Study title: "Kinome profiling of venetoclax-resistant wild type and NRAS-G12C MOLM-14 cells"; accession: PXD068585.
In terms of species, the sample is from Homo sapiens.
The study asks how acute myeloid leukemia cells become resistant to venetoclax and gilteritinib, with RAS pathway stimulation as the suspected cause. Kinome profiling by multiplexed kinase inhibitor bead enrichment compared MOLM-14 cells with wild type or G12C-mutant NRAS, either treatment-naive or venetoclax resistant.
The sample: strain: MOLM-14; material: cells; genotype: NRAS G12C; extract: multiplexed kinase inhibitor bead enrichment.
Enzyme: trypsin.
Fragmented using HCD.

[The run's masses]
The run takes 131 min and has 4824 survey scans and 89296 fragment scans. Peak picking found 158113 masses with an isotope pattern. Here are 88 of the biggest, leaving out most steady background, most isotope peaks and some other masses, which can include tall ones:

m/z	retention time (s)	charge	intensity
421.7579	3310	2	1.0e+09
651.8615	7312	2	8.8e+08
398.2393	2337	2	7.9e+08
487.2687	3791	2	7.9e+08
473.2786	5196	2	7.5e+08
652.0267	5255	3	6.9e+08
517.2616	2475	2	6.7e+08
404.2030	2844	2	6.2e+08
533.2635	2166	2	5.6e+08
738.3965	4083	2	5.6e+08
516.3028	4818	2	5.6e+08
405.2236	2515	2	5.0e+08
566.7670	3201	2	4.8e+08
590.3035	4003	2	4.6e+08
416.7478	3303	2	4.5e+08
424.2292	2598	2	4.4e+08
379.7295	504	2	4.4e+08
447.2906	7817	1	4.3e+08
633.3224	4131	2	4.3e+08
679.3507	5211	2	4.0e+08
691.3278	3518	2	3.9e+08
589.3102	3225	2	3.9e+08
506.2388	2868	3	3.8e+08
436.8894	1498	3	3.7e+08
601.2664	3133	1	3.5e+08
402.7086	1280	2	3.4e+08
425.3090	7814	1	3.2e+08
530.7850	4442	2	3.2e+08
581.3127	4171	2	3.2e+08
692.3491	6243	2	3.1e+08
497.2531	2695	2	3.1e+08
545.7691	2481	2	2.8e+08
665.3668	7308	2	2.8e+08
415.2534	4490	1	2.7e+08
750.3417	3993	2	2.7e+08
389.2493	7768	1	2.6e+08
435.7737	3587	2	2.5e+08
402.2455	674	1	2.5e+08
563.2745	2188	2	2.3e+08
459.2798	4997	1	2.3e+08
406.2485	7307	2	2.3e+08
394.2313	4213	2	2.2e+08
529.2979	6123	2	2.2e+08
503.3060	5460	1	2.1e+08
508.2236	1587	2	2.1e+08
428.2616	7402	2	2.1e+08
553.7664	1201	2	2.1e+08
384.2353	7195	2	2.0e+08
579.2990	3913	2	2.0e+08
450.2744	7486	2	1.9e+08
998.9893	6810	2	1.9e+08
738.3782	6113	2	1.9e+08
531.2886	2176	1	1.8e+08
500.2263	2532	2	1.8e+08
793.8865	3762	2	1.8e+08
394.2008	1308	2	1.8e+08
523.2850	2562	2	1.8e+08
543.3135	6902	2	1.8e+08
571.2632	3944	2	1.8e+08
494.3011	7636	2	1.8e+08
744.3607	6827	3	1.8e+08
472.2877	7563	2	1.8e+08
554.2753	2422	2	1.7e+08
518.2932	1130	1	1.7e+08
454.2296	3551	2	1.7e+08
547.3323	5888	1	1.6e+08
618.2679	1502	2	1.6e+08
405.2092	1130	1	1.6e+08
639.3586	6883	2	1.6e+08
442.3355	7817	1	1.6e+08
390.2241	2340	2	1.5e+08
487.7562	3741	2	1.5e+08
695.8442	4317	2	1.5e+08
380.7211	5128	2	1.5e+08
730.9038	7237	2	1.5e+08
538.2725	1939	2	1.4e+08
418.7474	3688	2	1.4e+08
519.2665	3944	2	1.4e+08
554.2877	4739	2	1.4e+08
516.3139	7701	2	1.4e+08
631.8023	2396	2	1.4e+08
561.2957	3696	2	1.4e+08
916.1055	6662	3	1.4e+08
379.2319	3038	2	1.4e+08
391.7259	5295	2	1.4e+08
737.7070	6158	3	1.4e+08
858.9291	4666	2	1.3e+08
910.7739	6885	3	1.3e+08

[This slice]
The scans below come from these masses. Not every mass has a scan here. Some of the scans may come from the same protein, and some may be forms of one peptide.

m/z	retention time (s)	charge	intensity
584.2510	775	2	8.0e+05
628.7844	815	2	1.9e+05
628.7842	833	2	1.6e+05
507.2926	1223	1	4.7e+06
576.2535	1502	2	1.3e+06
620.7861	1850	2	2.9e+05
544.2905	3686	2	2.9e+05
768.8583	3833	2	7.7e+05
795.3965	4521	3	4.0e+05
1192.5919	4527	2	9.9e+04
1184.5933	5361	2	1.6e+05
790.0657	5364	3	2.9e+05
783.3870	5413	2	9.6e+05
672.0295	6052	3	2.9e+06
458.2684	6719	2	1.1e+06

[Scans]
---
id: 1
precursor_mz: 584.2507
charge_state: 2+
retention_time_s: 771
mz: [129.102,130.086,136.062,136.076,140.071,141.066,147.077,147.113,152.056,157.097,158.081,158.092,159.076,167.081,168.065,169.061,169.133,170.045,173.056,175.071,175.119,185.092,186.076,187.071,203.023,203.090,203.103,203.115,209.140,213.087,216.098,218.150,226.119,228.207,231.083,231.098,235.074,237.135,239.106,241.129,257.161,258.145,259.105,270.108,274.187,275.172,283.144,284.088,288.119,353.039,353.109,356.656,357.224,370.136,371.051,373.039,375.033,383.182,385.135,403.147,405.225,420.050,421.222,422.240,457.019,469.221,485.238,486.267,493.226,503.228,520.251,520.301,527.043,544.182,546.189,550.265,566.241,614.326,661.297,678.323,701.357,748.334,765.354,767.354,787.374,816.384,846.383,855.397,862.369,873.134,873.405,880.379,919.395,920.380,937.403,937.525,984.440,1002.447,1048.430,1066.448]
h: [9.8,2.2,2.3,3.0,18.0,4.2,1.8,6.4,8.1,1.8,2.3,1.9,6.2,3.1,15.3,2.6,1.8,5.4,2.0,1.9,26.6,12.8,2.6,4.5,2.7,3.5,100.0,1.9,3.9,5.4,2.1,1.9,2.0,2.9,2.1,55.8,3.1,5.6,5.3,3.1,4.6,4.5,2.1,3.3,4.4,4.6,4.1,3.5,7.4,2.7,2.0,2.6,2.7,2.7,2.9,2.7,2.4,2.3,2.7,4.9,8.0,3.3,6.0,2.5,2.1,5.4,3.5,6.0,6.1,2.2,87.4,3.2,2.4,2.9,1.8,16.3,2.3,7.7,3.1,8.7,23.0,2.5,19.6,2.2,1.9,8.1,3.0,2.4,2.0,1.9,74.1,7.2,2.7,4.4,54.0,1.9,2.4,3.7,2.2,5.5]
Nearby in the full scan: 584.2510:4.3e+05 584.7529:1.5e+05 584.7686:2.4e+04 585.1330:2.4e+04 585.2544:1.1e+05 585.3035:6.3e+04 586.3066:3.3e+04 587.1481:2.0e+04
Peaks accounted for: 203.103: a2, 873.405: y8-CH4SO, 231.098: b2, 937.403: y8, 175.119: y1, 701.357: y6-CH4SO, 765.354: y6, 550.265: y4, 678.323: y5, 816.384: y7-CH4SO, 614.326: y5-CH4SO, 288.119: b3, 880.379: y7, 159.076: EG-CO internal, 421.222: y3, 486.267: y4-CH4SO, 1066.448: y9, 213.087: b2-H2O, 403.147: b4, 257.161: y2-NH3, 187.071: EG internal, 274.187: y2, 920.380: y8-NH3, 1002.447: y9-CH4SO, 270.108: b3-H2O, 661.297: y5-NH3, 357.224: y3-CH4SO, 385.135: b4-H2O, 919.395: y8-H2O, 169.061: EG-H2O internal, 748.334: y6-NH3, 383.182: y6^2, 1048.430: y9-H2O, 216.098: SQ internal, 173.056: GD internal, 862.369: y7-H2O, 158.092: y1-NH3
Proposed sequence: TEGDSQEM[Oxidation]VR
Certainty: 0.99
From: Inhibitor of nuclear factor kappa-B kinase subunit beta (IKBKB, O14920)

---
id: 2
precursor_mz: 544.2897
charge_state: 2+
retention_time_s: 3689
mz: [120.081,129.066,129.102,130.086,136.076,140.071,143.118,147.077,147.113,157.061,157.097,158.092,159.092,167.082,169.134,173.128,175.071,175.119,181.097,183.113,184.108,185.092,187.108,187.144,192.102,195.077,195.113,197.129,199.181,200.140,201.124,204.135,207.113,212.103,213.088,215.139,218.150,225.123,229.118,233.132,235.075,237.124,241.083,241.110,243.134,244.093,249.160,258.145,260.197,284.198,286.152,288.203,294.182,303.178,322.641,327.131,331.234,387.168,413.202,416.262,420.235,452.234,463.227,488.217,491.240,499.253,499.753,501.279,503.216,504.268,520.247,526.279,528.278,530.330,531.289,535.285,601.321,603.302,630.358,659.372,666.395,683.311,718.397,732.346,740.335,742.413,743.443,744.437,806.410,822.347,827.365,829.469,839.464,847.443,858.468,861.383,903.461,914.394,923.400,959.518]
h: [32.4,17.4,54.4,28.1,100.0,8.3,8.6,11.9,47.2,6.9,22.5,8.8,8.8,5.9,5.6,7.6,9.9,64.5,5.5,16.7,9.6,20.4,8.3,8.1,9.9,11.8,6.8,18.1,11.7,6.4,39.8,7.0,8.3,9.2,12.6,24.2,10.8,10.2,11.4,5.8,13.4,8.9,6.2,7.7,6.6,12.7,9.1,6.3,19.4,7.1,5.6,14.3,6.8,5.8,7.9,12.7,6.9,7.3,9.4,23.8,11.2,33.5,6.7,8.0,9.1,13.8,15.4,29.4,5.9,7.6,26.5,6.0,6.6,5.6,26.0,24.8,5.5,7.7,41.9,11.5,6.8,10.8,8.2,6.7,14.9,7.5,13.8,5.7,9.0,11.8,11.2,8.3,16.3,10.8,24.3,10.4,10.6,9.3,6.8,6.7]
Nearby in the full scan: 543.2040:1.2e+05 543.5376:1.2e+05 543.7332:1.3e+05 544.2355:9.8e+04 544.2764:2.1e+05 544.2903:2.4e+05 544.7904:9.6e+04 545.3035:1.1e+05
Peaks accounted for: 175.119: y1, 630.358: y5, 531.289: y4, 535.285: p-H2O^2, 858.468: y7, 416.262: y3, 743.443: y6, 327.131: b3-H2O, 213.088: b2-NH3, 212.103: b2-H2O, 158.092: y1-NH3, 959.518: y8, 303.178: y2, 286.152: y2-NH3
Proposed sequence: QTDIVDLQR
Certainty: 0.99
From: Inhibitor of nuclear factor kappa-B kinase subunit beta (IKBKB, O14920)

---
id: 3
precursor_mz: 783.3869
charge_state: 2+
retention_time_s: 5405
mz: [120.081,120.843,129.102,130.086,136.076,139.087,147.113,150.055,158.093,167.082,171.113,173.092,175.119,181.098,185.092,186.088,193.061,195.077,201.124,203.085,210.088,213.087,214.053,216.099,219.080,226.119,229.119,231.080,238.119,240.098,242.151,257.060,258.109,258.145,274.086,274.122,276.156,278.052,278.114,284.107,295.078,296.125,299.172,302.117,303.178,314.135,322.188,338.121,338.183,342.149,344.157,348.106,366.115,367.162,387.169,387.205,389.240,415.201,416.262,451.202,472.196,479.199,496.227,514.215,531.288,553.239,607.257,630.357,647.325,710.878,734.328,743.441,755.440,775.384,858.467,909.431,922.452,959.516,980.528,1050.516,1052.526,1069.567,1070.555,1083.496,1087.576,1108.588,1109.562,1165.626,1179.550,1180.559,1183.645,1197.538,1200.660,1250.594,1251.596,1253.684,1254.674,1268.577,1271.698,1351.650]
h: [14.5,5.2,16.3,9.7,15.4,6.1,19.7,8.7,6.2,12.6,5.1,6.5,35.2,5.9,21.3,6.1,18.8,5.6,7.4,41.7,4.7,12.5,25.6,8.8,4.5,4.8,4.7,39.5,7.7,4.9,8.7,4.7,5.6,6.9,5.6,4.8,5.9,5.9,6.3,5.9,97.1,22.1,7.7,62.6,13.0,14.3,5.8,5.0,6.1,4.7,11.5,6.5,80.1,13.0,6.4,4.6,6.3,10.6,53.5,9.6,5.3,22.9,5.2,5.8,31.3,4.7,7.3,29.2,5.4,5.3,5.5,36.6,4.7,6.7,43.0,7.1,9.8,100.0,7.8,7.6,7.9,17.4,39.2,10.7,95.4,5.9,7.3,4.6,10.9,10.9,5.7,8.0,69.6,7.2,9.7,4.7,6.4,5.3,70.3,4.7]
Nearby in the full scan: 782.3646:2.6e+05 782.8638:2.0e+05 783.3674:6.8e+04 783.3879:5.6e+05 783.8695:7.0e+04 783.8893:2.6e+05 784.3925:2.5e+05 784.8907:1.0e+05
Relative to scan 2, this peptide measures about 478.19 Da heavier. The peaks in common include scan 2's y1, y2, y3, y4, y5, y6, y7 and y8.
Peaks accounted for: 959.516: y8, 295.078: b2, 1087.576: y9, 366.115: b3, 1271.698: y11, 1200.660: y10, 302.117: b3-CH4SO, 416.262: y3, 858.467: y7, 231.080: b2-CH4SO, 1070.555: y9-NH3, 743.441: y6, 175.119: y1, 531.288: y4, 630.357: y5, 479.199: b4, 1069.567: y9-H2O, 303.178: y2, 415.201: b4-CH4SO, 451.202: a4, 242.151: LQ internal, 201.124: DI-CO internal, 607.257: b5, 348.106: b3-H2O, 1254.674: y11-NH3, 158.093: y1-NH3, 338.121: a3, 1253.684: y11-H2O, 229.119: DI internal, 219.080: M[Oxidation]A internal
Proposed sequence: M[Oxidation]M[Oxidation]ALQTDIVDLQR
Certainty: 0.99
From: Inhibitor of nuclear factor kappa-B kinase subunit beta (IKBKB, O14920)
Likely co-fragmented peptide: DPTAEQFQEELEK [z=2] - 147.113: y1, 213.087: b2, 276.156: y2, 314.135: b3, 389.240: y3, 514.215: b5, 647.325: y5, 775.384: y6, 922.452: y7, 1050.516: y8, 1179.550: y9, 1250.594: y10

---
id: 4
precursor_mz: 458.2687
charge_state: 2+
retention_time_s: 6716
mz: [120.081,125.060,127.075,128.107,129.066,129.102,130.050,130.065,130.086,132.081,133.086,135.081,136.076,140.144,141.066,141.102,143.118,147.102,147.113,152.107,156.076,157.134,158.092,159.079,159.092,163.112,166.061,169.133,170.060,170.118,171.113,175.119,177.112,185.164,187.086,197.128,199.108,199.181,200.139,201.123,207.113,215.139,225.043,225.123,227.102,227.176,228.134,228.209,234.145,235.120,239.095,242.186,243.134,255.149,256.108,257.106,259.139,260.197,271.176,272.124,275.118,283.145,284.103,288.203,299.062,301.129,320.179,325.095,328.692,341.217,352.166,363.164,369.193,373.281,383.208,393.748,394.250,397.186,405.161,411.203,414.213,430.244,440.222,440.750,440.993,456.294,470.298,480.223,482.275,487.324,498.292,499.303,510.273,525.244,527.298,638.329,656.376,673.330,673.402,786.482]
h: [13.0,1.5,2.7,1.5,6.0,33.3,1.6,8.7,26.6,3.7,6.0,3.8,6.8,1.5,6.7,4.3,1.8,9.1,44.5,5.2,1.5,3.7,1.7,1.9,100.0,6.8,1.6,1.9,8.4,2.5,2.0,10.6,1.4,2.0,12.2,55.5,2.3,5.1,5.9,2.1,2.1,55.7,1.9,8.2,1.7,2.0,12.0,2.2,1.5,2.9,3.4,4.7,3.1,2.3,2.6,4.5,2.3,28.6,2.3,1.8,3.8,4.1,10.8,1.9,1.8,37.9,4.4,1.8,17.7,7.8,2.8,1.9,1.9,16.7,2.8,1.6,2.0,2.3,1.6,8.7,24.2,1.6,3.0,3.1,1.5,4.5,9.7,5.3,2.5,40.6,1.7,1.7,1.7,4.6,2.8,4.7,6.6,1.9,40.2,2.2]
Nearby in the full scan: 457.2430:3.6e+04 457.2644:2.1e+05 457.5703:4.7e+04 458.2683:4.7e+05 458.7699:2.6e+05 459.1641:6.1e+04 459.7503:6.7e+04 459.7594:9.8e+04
Peaks accounted for: 159.092: imm(W), 215.139: a2, 147.113: y1, 487.324: y4, 673.402: y5, 301.129: WN internal, 129.102: y1-H2O, 260.197: y2, 130.086: y1-NH3, 414.213: LWN internal, 328.692: y5-NH3^2, 373.281: y3, 228.134: NL internal, 470.298: y4-NH3, 411.203: b3-H2O, 225.123: b2-H2O, 341.217: NLL internal, 656.376: y5-NH3, 200.139: NL-CO internal, 199.181: LL-CO internal, 638.329: b5-H2O, 242.186: y2-H2O, 525.244: b4-H2O, 243.134: b2, 527.298: LWNL internal, 786.482: y6, 227.176: LL internal, 393.748: y6^2
Proposed sequence: ELWNLLK
Certainty: 0.99
From: Inhibitor of nuclear factor kappa-B kinase subunit beta (IKBKB, O14920)

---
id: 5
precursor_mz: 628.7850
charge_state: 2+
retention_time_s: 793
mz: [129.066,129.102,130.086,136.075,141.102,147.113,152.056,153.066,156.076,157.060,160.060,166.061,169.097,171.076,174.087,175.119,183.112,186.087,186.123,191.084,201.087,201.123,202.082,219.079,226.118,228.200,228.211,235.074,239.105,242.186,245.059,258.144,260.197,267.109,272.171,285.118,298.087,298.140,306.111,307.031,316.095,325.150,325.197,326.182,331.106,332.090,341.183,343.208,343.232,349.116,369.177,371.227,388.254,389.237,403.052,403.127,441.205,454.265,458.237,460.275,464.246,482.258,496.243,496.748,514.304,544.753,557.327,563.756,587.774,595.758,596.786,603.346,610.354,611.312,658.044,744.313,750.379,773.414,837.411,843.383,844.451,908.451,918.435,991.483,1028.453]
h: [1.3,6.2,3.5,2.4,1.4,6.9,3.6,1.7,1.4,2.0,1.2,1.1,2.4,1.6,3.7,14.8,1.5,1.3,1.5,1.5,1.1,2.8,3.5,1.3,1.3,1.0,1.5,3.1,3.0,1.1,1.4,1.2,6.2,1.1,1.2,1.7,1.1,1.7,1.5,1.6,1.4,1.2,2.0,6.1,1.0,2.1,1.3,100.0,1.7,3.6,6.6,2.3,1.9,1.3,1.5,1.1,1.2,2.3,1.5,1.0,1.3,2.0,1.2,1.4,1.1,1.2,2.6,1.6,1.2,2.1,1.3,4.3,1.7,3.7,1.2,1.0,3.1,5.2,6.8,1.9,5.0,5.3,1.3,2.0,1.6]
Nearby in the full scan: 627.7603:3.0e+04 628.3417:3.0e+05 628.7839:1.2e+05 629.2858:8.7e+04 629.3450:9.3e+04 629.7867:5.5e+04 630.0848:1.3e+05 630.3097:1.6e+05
Peaks accounted for: 147.113: y1, 837.411: y7, 260.197: y2, 129.102: y1-H2O, 908.451: y8, 773.414: y7-CH4SO, 844.451: y8-CH4SO, 603.346: y5, 174.087: a2, 349.116: b3, 202.082: b2, 130.086: y1-NH3, 750.379: y6, 371.227: y3-NH3, 332.090: b3-NH3, 991.483: y9-CH4SO, 388.254: y3, 285.118: b3-CH4SO, 596.786: p-CH4SO^2, 403.127: b4-NH3, 242.186: y2-H2O, 331.106: b3-H2O
Proposed sequence: NSM[Oxidation]ASM[Oxidation]SQQLK
Certainty: 0.99
From: Inhibitor of nuclear factor kappa-B kinase subunit beta (IKBKB, O14920)

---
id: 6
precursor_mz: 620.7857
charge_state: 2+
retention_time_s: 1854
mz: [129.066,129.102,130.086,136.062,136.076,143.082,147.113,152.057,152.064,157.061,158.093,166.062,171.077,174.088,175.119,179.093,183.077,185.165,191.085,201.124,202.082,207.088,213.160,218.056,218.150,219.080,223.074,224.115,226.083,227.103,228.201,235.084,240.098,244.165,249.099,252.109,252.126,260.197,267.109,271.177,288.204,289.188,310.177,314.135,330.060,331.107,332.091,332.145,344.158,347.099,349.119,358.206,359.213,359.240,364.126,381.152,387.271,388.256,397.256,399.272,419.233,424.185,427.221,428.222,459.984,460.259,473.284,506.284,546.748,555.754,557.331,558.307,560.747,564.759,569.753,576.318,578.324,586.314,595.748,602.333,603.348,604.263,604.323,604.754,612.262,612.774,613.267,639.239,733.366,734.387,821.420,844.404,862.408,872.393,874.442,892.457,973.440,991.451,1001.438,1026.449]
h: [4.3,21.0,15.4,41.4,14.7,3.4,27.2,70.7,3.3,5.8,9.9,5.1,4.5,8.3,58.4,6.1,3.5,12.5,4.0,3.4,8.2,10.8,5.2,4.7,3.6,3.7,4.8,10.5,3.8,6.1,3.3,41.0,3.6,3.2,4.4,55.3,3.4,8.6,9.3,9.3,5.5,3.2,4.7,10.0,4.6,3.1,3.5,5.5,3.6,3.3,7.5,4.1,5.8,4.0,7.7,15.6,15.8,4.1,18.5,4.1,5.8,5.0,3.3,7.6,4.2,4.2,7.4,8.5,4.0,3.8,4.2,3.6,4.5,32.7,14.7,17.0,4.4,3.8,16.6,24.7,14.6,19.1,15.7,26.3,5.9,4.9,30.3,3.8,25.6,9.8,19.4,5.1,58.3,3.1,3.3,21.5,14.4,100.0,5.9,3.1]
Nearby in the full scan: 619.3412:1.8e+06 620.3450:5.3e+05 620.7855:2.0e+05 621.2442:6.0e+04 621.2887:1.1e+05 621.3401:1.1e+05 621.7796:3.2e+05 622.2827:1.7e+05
Relative to scan 5, this peptide measures about 16.00 Da lighter. Recurring here: that scan's b2, b3, y1, y2, y3 and y5. Moved by the same mass: scan 5's y6 to 734.387, y7 to 821.420, y8 to 892.457.
Peaks accounted for: 147.113: y1, 892.457: y8, 129.102: y1-H2O, 821.420: y7, 130.086: y1-NH3, 603.348: y5, 734.387: y6, 260.197: y2, 174.088: a2, 202.082: b2, 349.119: b3, 388.256: y3, 332.091: b3-NH3, 874.442: y8-H2O, 331.107: b3-H2O
Proposed sequence: NSM[Oxidation]ASMSQQLK
Certainty: 0.90
From: Inhibitor of nuclear factor kappa-B kinase subunit beta (IKBKB, O14920)

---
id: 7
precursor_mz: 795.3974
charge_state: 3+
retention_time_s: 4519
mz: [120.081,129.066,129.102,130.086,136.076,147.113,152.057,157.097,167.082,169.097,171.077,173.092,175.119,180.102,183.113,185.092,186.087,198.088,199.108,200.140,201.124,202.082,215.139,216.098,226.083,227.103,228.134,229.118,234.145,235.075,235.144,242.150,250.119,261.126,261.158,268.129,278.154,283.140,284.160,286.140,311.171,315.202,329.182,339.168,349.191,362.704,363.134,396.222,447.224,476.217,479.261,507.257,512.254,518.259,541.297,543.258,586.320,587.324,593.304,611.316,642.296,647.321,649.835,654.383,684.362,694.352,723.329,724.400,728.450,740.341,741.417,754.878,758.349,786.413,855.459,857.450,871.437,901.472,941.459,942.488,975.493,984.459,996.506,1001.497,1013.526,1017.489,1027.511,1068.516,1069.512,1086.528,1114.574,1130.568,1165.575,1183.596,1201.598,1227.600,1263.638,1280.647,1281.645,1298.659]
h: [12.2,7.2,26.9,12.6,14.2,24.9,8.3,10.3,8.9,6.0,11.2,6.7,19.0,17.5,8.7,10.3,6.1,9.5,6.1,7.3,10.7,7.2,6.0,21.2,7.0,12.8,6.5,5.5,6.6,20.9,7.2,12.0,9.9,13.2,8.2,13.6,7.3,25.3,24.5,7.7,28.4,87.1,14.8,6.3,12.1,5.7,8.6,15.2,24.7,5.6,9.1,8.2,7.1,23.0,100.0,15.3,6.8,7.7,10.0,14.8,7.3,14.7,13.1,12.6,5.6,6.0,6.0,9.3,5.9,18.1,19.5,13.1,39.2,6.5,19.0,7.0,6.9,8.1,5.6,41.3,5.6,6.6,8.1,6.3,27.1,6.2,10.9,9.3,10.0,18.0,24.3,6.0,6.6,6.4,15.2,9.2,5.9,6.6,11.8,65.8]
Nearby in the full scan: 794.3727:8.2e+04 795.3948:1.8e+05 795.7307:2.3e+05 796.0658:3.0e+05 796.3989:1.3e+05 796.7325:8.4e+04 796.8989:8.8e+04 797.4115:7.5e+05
Peaks accounted for: 541.297: y5, 315.202: y3, 1298.659: y13, 942.488: y9, 311.171: b3-H2O, 1013.526: y10, 129.102: y1-H2O, 283.140: QPG internal, 147.113: y1, 1114.574: y11, 216.098: SQ internal, 235.075: M[Oxidation]S internal, 741.417: y7, 855.459: y8, 1086.528: b10, 543.258: PGQLM[Oxidation] internal, 396.222: PGQL internal, 1201.598: y12, 329.182: b3, 611.316: b6, 268.129: PST-H2O internal, 261.126: LM[Oxidation] internal, 649.835: y13^2, 227.103: PE internal, 130.086: y1-NH3, 654.383: y6, 242.150: QL internal, 1281.645: y13-NH3, 201.124: b2, 185.092: PS internal, 157.097: PS-CO internal, 1069.512: b10-NH3, 593.304: b6-H2O, 198.088: SQ-H2O internal, 724.400: b7, 1068.516: b10-H2O, 167.082: PS-H2O internal, 183.113: b2-H2O, 363.134: M[Oxidation]SQ internal, 996.506: y10-NH3, 286.140: PST internal, 200.140: y2-H2O, 202.082: SN internal, 871.437: b8, 173.092: TA internal, 1280.647: y13-H2O, 1165.575: b11-H2O, 199.108: PE-CO internal, 186.087: GQ internal, 169.097: PA internal, 476.217: QLM[Oxidation]S internal
Proposed sequence: LSQPGQLM[Oxidation]SQPSTASNSLPEPAK
Certainty: 0.99
From: Inhibitor of nuclear factor kappa-B kinase subunit beta (IKBKB, O14920)

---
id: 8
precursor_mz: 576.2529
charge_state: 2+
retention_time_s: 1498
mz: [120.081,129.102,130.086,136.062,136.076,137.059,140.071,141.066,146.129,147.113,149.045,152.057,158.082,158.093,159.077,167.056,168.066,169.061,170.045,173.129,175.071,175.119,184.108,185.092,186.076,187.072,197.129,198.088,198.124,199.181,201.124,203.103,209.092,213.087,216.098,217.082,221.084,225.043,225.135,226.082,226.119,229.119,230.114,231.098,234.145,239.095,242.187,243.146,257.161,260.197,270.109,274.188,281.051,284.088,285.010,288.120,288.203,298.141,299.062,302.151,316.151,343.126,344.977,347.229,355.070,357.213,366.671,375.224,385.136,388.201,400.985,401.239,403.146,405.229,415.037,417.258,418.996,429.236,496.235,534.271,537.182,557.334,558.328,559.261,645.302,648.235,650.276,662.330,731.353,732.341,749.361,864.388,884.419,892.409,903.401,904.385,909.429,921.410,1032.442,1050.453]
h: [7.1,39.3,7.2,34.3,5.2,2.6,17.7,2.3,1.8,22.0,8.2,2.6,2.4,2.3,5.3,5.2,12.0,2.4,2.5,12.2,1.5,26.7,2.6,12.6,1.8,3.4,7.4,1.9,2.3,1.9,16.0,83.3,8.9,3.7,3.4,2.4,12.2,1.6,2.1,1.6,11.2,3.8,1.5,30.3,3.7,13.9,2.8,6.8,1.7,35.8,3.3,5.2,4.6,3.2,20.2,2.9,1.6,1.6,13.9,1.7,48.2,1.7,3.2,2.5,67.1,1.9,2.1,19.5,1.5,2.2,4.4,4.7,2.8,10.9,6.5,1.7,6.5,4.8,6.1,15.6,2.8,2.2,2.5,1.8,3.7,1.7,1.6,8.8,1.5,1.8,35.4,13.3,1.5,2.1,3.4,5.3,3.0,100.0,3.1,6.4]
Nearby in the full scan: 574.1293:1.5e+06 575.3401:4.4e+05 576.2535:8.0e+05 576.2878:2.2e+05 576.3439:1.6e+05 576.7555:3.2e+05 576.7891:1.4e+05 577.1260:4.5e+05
Relative to scan 1, this peptide measures about 16.00 Da lighter. The peaks in common include that scan's b2, b3, b4, y1 and y2. Shifted by that mass: scan 1's y3 to 405.229, y4 to 534.271, y5 to 662.330, y6 to 749.361, y7 to 864.388.
Peaks accounted for: 921.410: y8, 203.103: a2, 749.361: y6, 231.098: b2, 175.119: y1, 534.271: y4, 864.388: y7, 405.229: y3, 662.330: y5, 1050.453: y9, 904.385: y8-NH3, 274.188: y2, 213.087: b2-H2O, 645.302: y5-NH3, 903.401: y8-H2O, 270.109: b3-H2O, 1032.442: y9-H2O, 288.120: b3, 403.146: b4, 158.093: y1-NH3, 388.201: y3-NH3, 366.671: y6-NH3^2, 732.341: y6-NH3, 257.161: y2-NH3, 385.136: b4-H2O, 731.353: y6-H2O
Proposed sequence: TEGDSQEMVR
Certainty: 0.99
From: Inhibitor of nuclear factor kappa-B kinase subunit beta (IKBKB, O14920)

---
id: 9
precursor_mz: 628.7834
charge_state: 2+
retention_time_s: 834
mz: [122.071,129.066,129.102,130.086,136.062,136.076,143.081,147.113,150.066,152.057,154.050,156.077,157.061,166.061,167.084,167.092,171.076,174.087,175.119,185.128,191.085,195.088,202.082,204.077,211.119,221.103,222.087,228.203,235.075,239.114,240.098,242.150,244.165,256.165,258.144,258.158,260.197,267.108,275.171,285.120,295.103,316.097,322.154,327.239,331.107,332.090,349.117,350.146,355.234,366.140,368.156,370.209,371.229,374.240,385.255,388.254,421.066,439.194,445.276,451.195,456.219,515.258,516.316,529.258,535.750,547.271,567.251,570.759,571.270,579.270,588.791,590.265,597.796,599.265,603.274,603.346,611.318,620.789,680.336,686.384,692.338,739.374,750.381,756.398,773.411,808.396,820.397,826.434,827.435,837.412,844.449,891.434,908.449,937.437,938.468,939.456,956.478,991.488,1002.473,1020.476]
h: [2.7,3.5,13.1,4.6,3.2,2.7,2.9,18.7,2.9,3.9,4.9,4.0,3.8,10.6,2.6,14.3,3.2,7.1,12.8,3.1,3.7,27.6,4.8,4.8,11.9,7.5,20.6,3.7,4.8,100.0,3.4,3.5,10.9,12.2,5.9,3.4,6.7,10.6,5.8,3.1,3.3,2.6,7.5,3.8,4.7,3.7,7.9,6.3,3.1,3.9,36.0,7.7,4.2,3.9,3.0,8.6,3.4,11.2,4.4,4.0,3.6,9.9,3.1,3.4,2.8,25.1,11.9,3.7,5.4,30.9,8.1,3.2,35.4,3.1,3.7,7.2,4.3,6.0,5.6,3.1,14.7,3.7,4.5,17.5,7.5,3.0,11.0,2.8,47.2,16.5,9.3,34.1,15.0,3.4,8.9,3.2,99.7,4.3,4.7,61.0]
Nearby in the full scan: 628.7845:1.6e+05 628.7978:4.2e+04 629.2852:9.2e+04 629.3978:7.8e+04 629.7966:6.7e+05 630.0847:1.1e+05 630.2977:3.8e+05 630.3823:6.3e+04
The same precursor as scan 5. Recurring here: scan 5's b3, y1, y2, y3, y5, y6, y7 and y8.
Peaks accounted for: 147.113: y1, 837.412: y7, 908.449: y8, 129.102: y1-H2O, 844.449: y8-CH4SO, 388.254: y3, 349.117: b3, 773.411: y7-CH4SO, 603.346: y5, 174.087: a2, 260.197: y2, 202.082: b2, 331.107: b3-H2O, 130.086: y1-NH3, 750.381: y6, 991.488: y9-CH4SO, 371.229: y3-NH3, 332.090: b3-NH3, 516.316: y4, 285.120: b3-CH4SO, 686.384: y6-CH4SO
Proposed sequence: NSM[Oxidation]ASM[Oxidation]SQQLK
Certainty: 0.99
From: Inhibitor of nuclear factor kappa-B kinase subunit beta (IKBKB, O14920)

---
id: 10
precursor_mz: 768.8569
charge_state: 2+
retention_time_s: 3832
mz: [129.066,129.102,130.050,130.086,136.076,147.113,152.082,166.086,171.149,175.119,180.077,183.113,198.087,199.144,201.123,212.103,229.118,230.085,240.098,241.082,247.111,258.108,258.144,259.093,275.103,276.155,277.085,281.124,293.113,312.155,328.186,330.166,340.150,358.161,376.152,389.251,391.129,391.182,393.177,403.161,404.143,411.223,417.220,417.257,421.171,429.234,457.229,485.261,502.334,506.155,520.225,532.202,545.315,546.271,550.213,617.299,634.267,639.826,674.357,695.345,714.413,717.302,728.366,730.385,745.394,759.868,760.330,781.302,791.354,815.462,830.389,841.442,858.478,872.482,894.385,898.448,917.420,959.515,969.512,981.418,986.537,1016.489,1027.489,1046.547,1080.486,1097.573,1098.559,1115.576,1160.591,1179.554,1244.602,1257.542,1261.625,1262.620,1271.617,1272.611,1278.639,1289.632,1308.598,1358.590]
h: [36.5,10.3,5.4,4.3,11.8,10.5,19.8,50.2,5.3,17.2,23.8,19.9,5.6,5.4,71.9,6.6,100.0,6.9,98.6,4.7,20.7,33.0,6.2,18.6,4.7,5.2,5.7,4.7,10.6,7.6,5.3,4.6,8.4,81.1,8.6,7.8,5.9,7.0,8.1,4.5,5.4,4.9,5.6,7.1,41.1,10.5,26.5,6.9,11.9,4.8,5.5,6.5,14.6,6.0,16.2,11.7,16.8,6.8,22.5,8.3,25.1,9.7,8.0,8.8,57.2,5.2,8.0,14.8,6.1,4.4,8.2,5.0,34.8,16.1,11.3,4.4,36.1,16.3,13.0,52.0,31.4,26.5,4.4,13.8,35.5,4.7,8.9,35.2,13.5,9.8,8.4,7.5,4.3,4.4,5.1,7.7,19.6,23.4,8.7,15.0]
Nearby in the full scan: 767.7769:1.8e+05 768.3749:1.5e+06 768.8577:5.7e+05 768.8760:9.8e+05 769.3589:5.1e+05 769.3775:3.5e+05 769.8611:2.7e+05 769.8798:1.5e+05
Peaks accounted for: 229.118: b2, 358.161: b3, 201.123: a2, 981.418: y8, 917.420: y8-CH4SO, 1080.486: y9, 457.229: b4, 1016.489: y9-CH4SO, 634.267: y5, 781.302: y6, 894.385: y7, 429.234: a4, 147.113: y1, 129.102: y1-H2O, 1179.554: y10, 717.302: y6-CH4SO, 1308.598: y11, 1244.602: y11-CH4SO, 340.150: b3-H2O, 830.389: y7-CH4SO, 391.182: y3, 258.144: y2-H2O, 391.129: M[Oxidation]NE internal, 520.225: y4, 328.186: EVV internal, 276.155: y2, 506.155: M[Oxidation]NED internal, 330.166: a3, 130.086: y1-NH3
Proposed sequence: VEEVVSLM[Oxidation]NEDEK
Certainty: 0.99
From: Inhibitor of nuclear factor kappa-B kinase subunit beta (IKBKB, O14920)

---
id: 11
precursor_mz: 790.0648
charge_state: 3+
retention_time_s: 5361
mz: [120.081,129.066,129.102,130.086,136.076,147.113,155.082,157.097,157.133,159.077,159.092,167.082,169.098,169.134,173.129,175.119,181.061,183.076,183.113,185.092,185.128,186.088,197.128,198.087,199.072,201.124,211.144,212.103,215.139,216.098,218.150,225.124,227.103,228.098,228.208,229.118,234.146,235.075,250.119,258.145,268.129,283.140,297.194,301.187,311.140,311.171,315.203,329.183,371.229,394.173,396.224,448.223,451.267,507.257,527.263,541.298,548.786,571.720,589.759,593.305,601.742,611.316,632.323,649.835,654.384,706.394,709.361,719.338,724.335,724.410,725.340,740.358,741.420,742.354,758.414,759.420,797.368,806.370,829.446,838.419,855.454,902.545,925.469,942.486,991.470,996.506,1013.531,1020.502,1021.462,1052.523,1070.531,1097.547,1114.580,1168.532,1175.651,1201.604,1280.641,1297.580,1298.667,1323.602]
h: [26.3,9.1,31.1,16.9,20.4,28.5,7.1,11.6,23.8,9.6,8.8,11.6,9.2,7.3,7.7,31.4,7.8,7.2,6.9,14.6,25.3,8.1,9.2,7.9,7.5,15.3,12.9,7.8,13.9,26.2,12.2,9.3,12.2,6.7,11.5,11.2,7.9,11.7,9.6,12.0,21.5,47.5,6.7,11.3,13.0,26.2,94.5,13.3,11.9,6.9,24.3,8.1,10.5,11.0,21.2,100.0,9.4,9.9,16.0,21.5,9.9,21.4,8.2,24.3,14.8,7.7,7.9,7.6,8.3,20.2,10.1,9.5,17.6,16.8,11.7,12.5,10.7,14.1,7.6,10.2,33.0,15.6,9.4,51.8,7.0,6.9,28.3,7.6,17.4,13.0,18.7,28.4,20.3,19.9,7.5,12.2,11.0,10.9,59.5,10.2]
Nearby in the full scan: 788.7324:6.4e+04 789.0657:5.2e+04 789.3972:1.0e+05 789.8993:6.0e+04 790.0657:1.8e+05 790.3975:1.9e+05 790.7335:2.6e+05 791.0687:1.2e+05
Against scan 7, this peptide measures about 16.00 Da lighter. Shared peaks include scan 7's y5, y6, y7, y10, y11, y12, y13 and y13^2. Shifted by that mass: scan 7's b8 to 855.454, b10 to 1070.531.
Peaks accounted for: 541.298: y5, 315.203: y3, 1298.667: y13, 942.486: b9, 283.140: QPG internal, 855.454: b8, 129.102: y1-H2O, 147.113: y1, 1097.547: y11-NH3, 1013.531: y10, 216.098: SQ internal, 311.171: b3-H2O, 396.224: PGQL internal, 649.835: y13^2, 593.305: b6-H2O, 611.316: b6, 527.263: PGQLM internal, 1114.580: y11, 724.410: b7, 1070.531: b10, 741.420: y7, 130.086: y1-NH3, 201.124: b2, 654.384: y6, 185.092: PS internal, 329.183: b3, 1052.523: b10-H2O, 211.144: LP internal, 1201.604: y12, 218.150: y2, 227.103: PE internal, 157.097: PS-CO internal, 167.082: PS-H2O internal, 301.187: a3, 1280.641: y13-H2O, 838.419: b8-NH3, 159.077: AS internal, 925.469: y9-NH3, 548.786: y11-H2O^2, 169.098: PA internal, 186.088: GQ internal, 198.087: SQ-H2O internal, 173.129: a2, 706.394: b7-H2O, 1020.502: y20^2, 155.082: PG internal, 183.113: b2-H2O, 996.506: y10-NH3, 297.194: y3-H2O
Proposed sequence: LSQPGQLMSQPSTASNSLPEPAK
Certainty: 0.99
From: Inhibitor of nuclear factor kappa-B kinase subunit beta (IKBKB, O14920)
Likely co-fragmented peptide: ALVEFTNSPDC[Carbamidomethyl]LSK [z=2] - 185.128: b2, 234.146: y2, 507.257: y4, 719.338: y6, 806.370: y7, 1021.462: y9, 1168.532: y10, 1297.580: y11

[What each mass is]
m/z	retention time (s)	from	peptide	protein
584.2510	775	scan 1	TEGDSQEM[Oxidation]VR	IKBKB
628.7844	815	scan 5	NSM[Oxidation]ASM[Oxidation]SQQLK	IKBKB
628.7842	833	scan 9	NSM[Oxidation]ASM[Oxidation]SQQLK	IKBKB
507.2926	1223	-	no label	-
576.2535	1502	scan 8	TEGDSQEMVR	IKBKB
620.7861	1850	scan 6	NSM[Oxidation]ASMSQQLK	IKBKB
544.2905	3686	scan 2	QTDIVDLQR	IKBKB
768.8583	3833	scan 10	VEEVVSLM[Oxidation]NEDEK	IKBKB
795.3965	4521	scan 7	LSQPGQLM[Oxidation]SQPSTASNSLPEPAK	IKBKB
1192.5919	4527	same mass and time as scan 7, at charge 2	LSQPGQLM[Oxidation]SQPSTASNSLPEPAK	IKBKB
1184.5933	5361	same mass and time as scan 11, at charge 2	LSQPGQLMSQPSTASNSLPEPAK	IKBKB
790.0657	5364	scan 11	LSQPGQLMSQPSTASNSLPEPAK	IKBKB
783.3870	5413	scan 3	M[Oxidation]M[Oxidation]ALQTDIVDLQR	IKBKB
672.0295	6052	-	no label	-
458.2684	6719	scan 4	ELWNLLK	IKBKB

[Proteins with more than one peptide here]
- Scans 1, 2, 3, 4, 5, 6, 7, 8, 9, 10 and 11: 7 peptides of Inhibitor of nuclear factor kappa-B kinase subunit beta (IKBKB, O14920). These scans cover residues 470-480, 537-549, 583-592, 629-641, 653-659 and 681-703 of its 756 residues.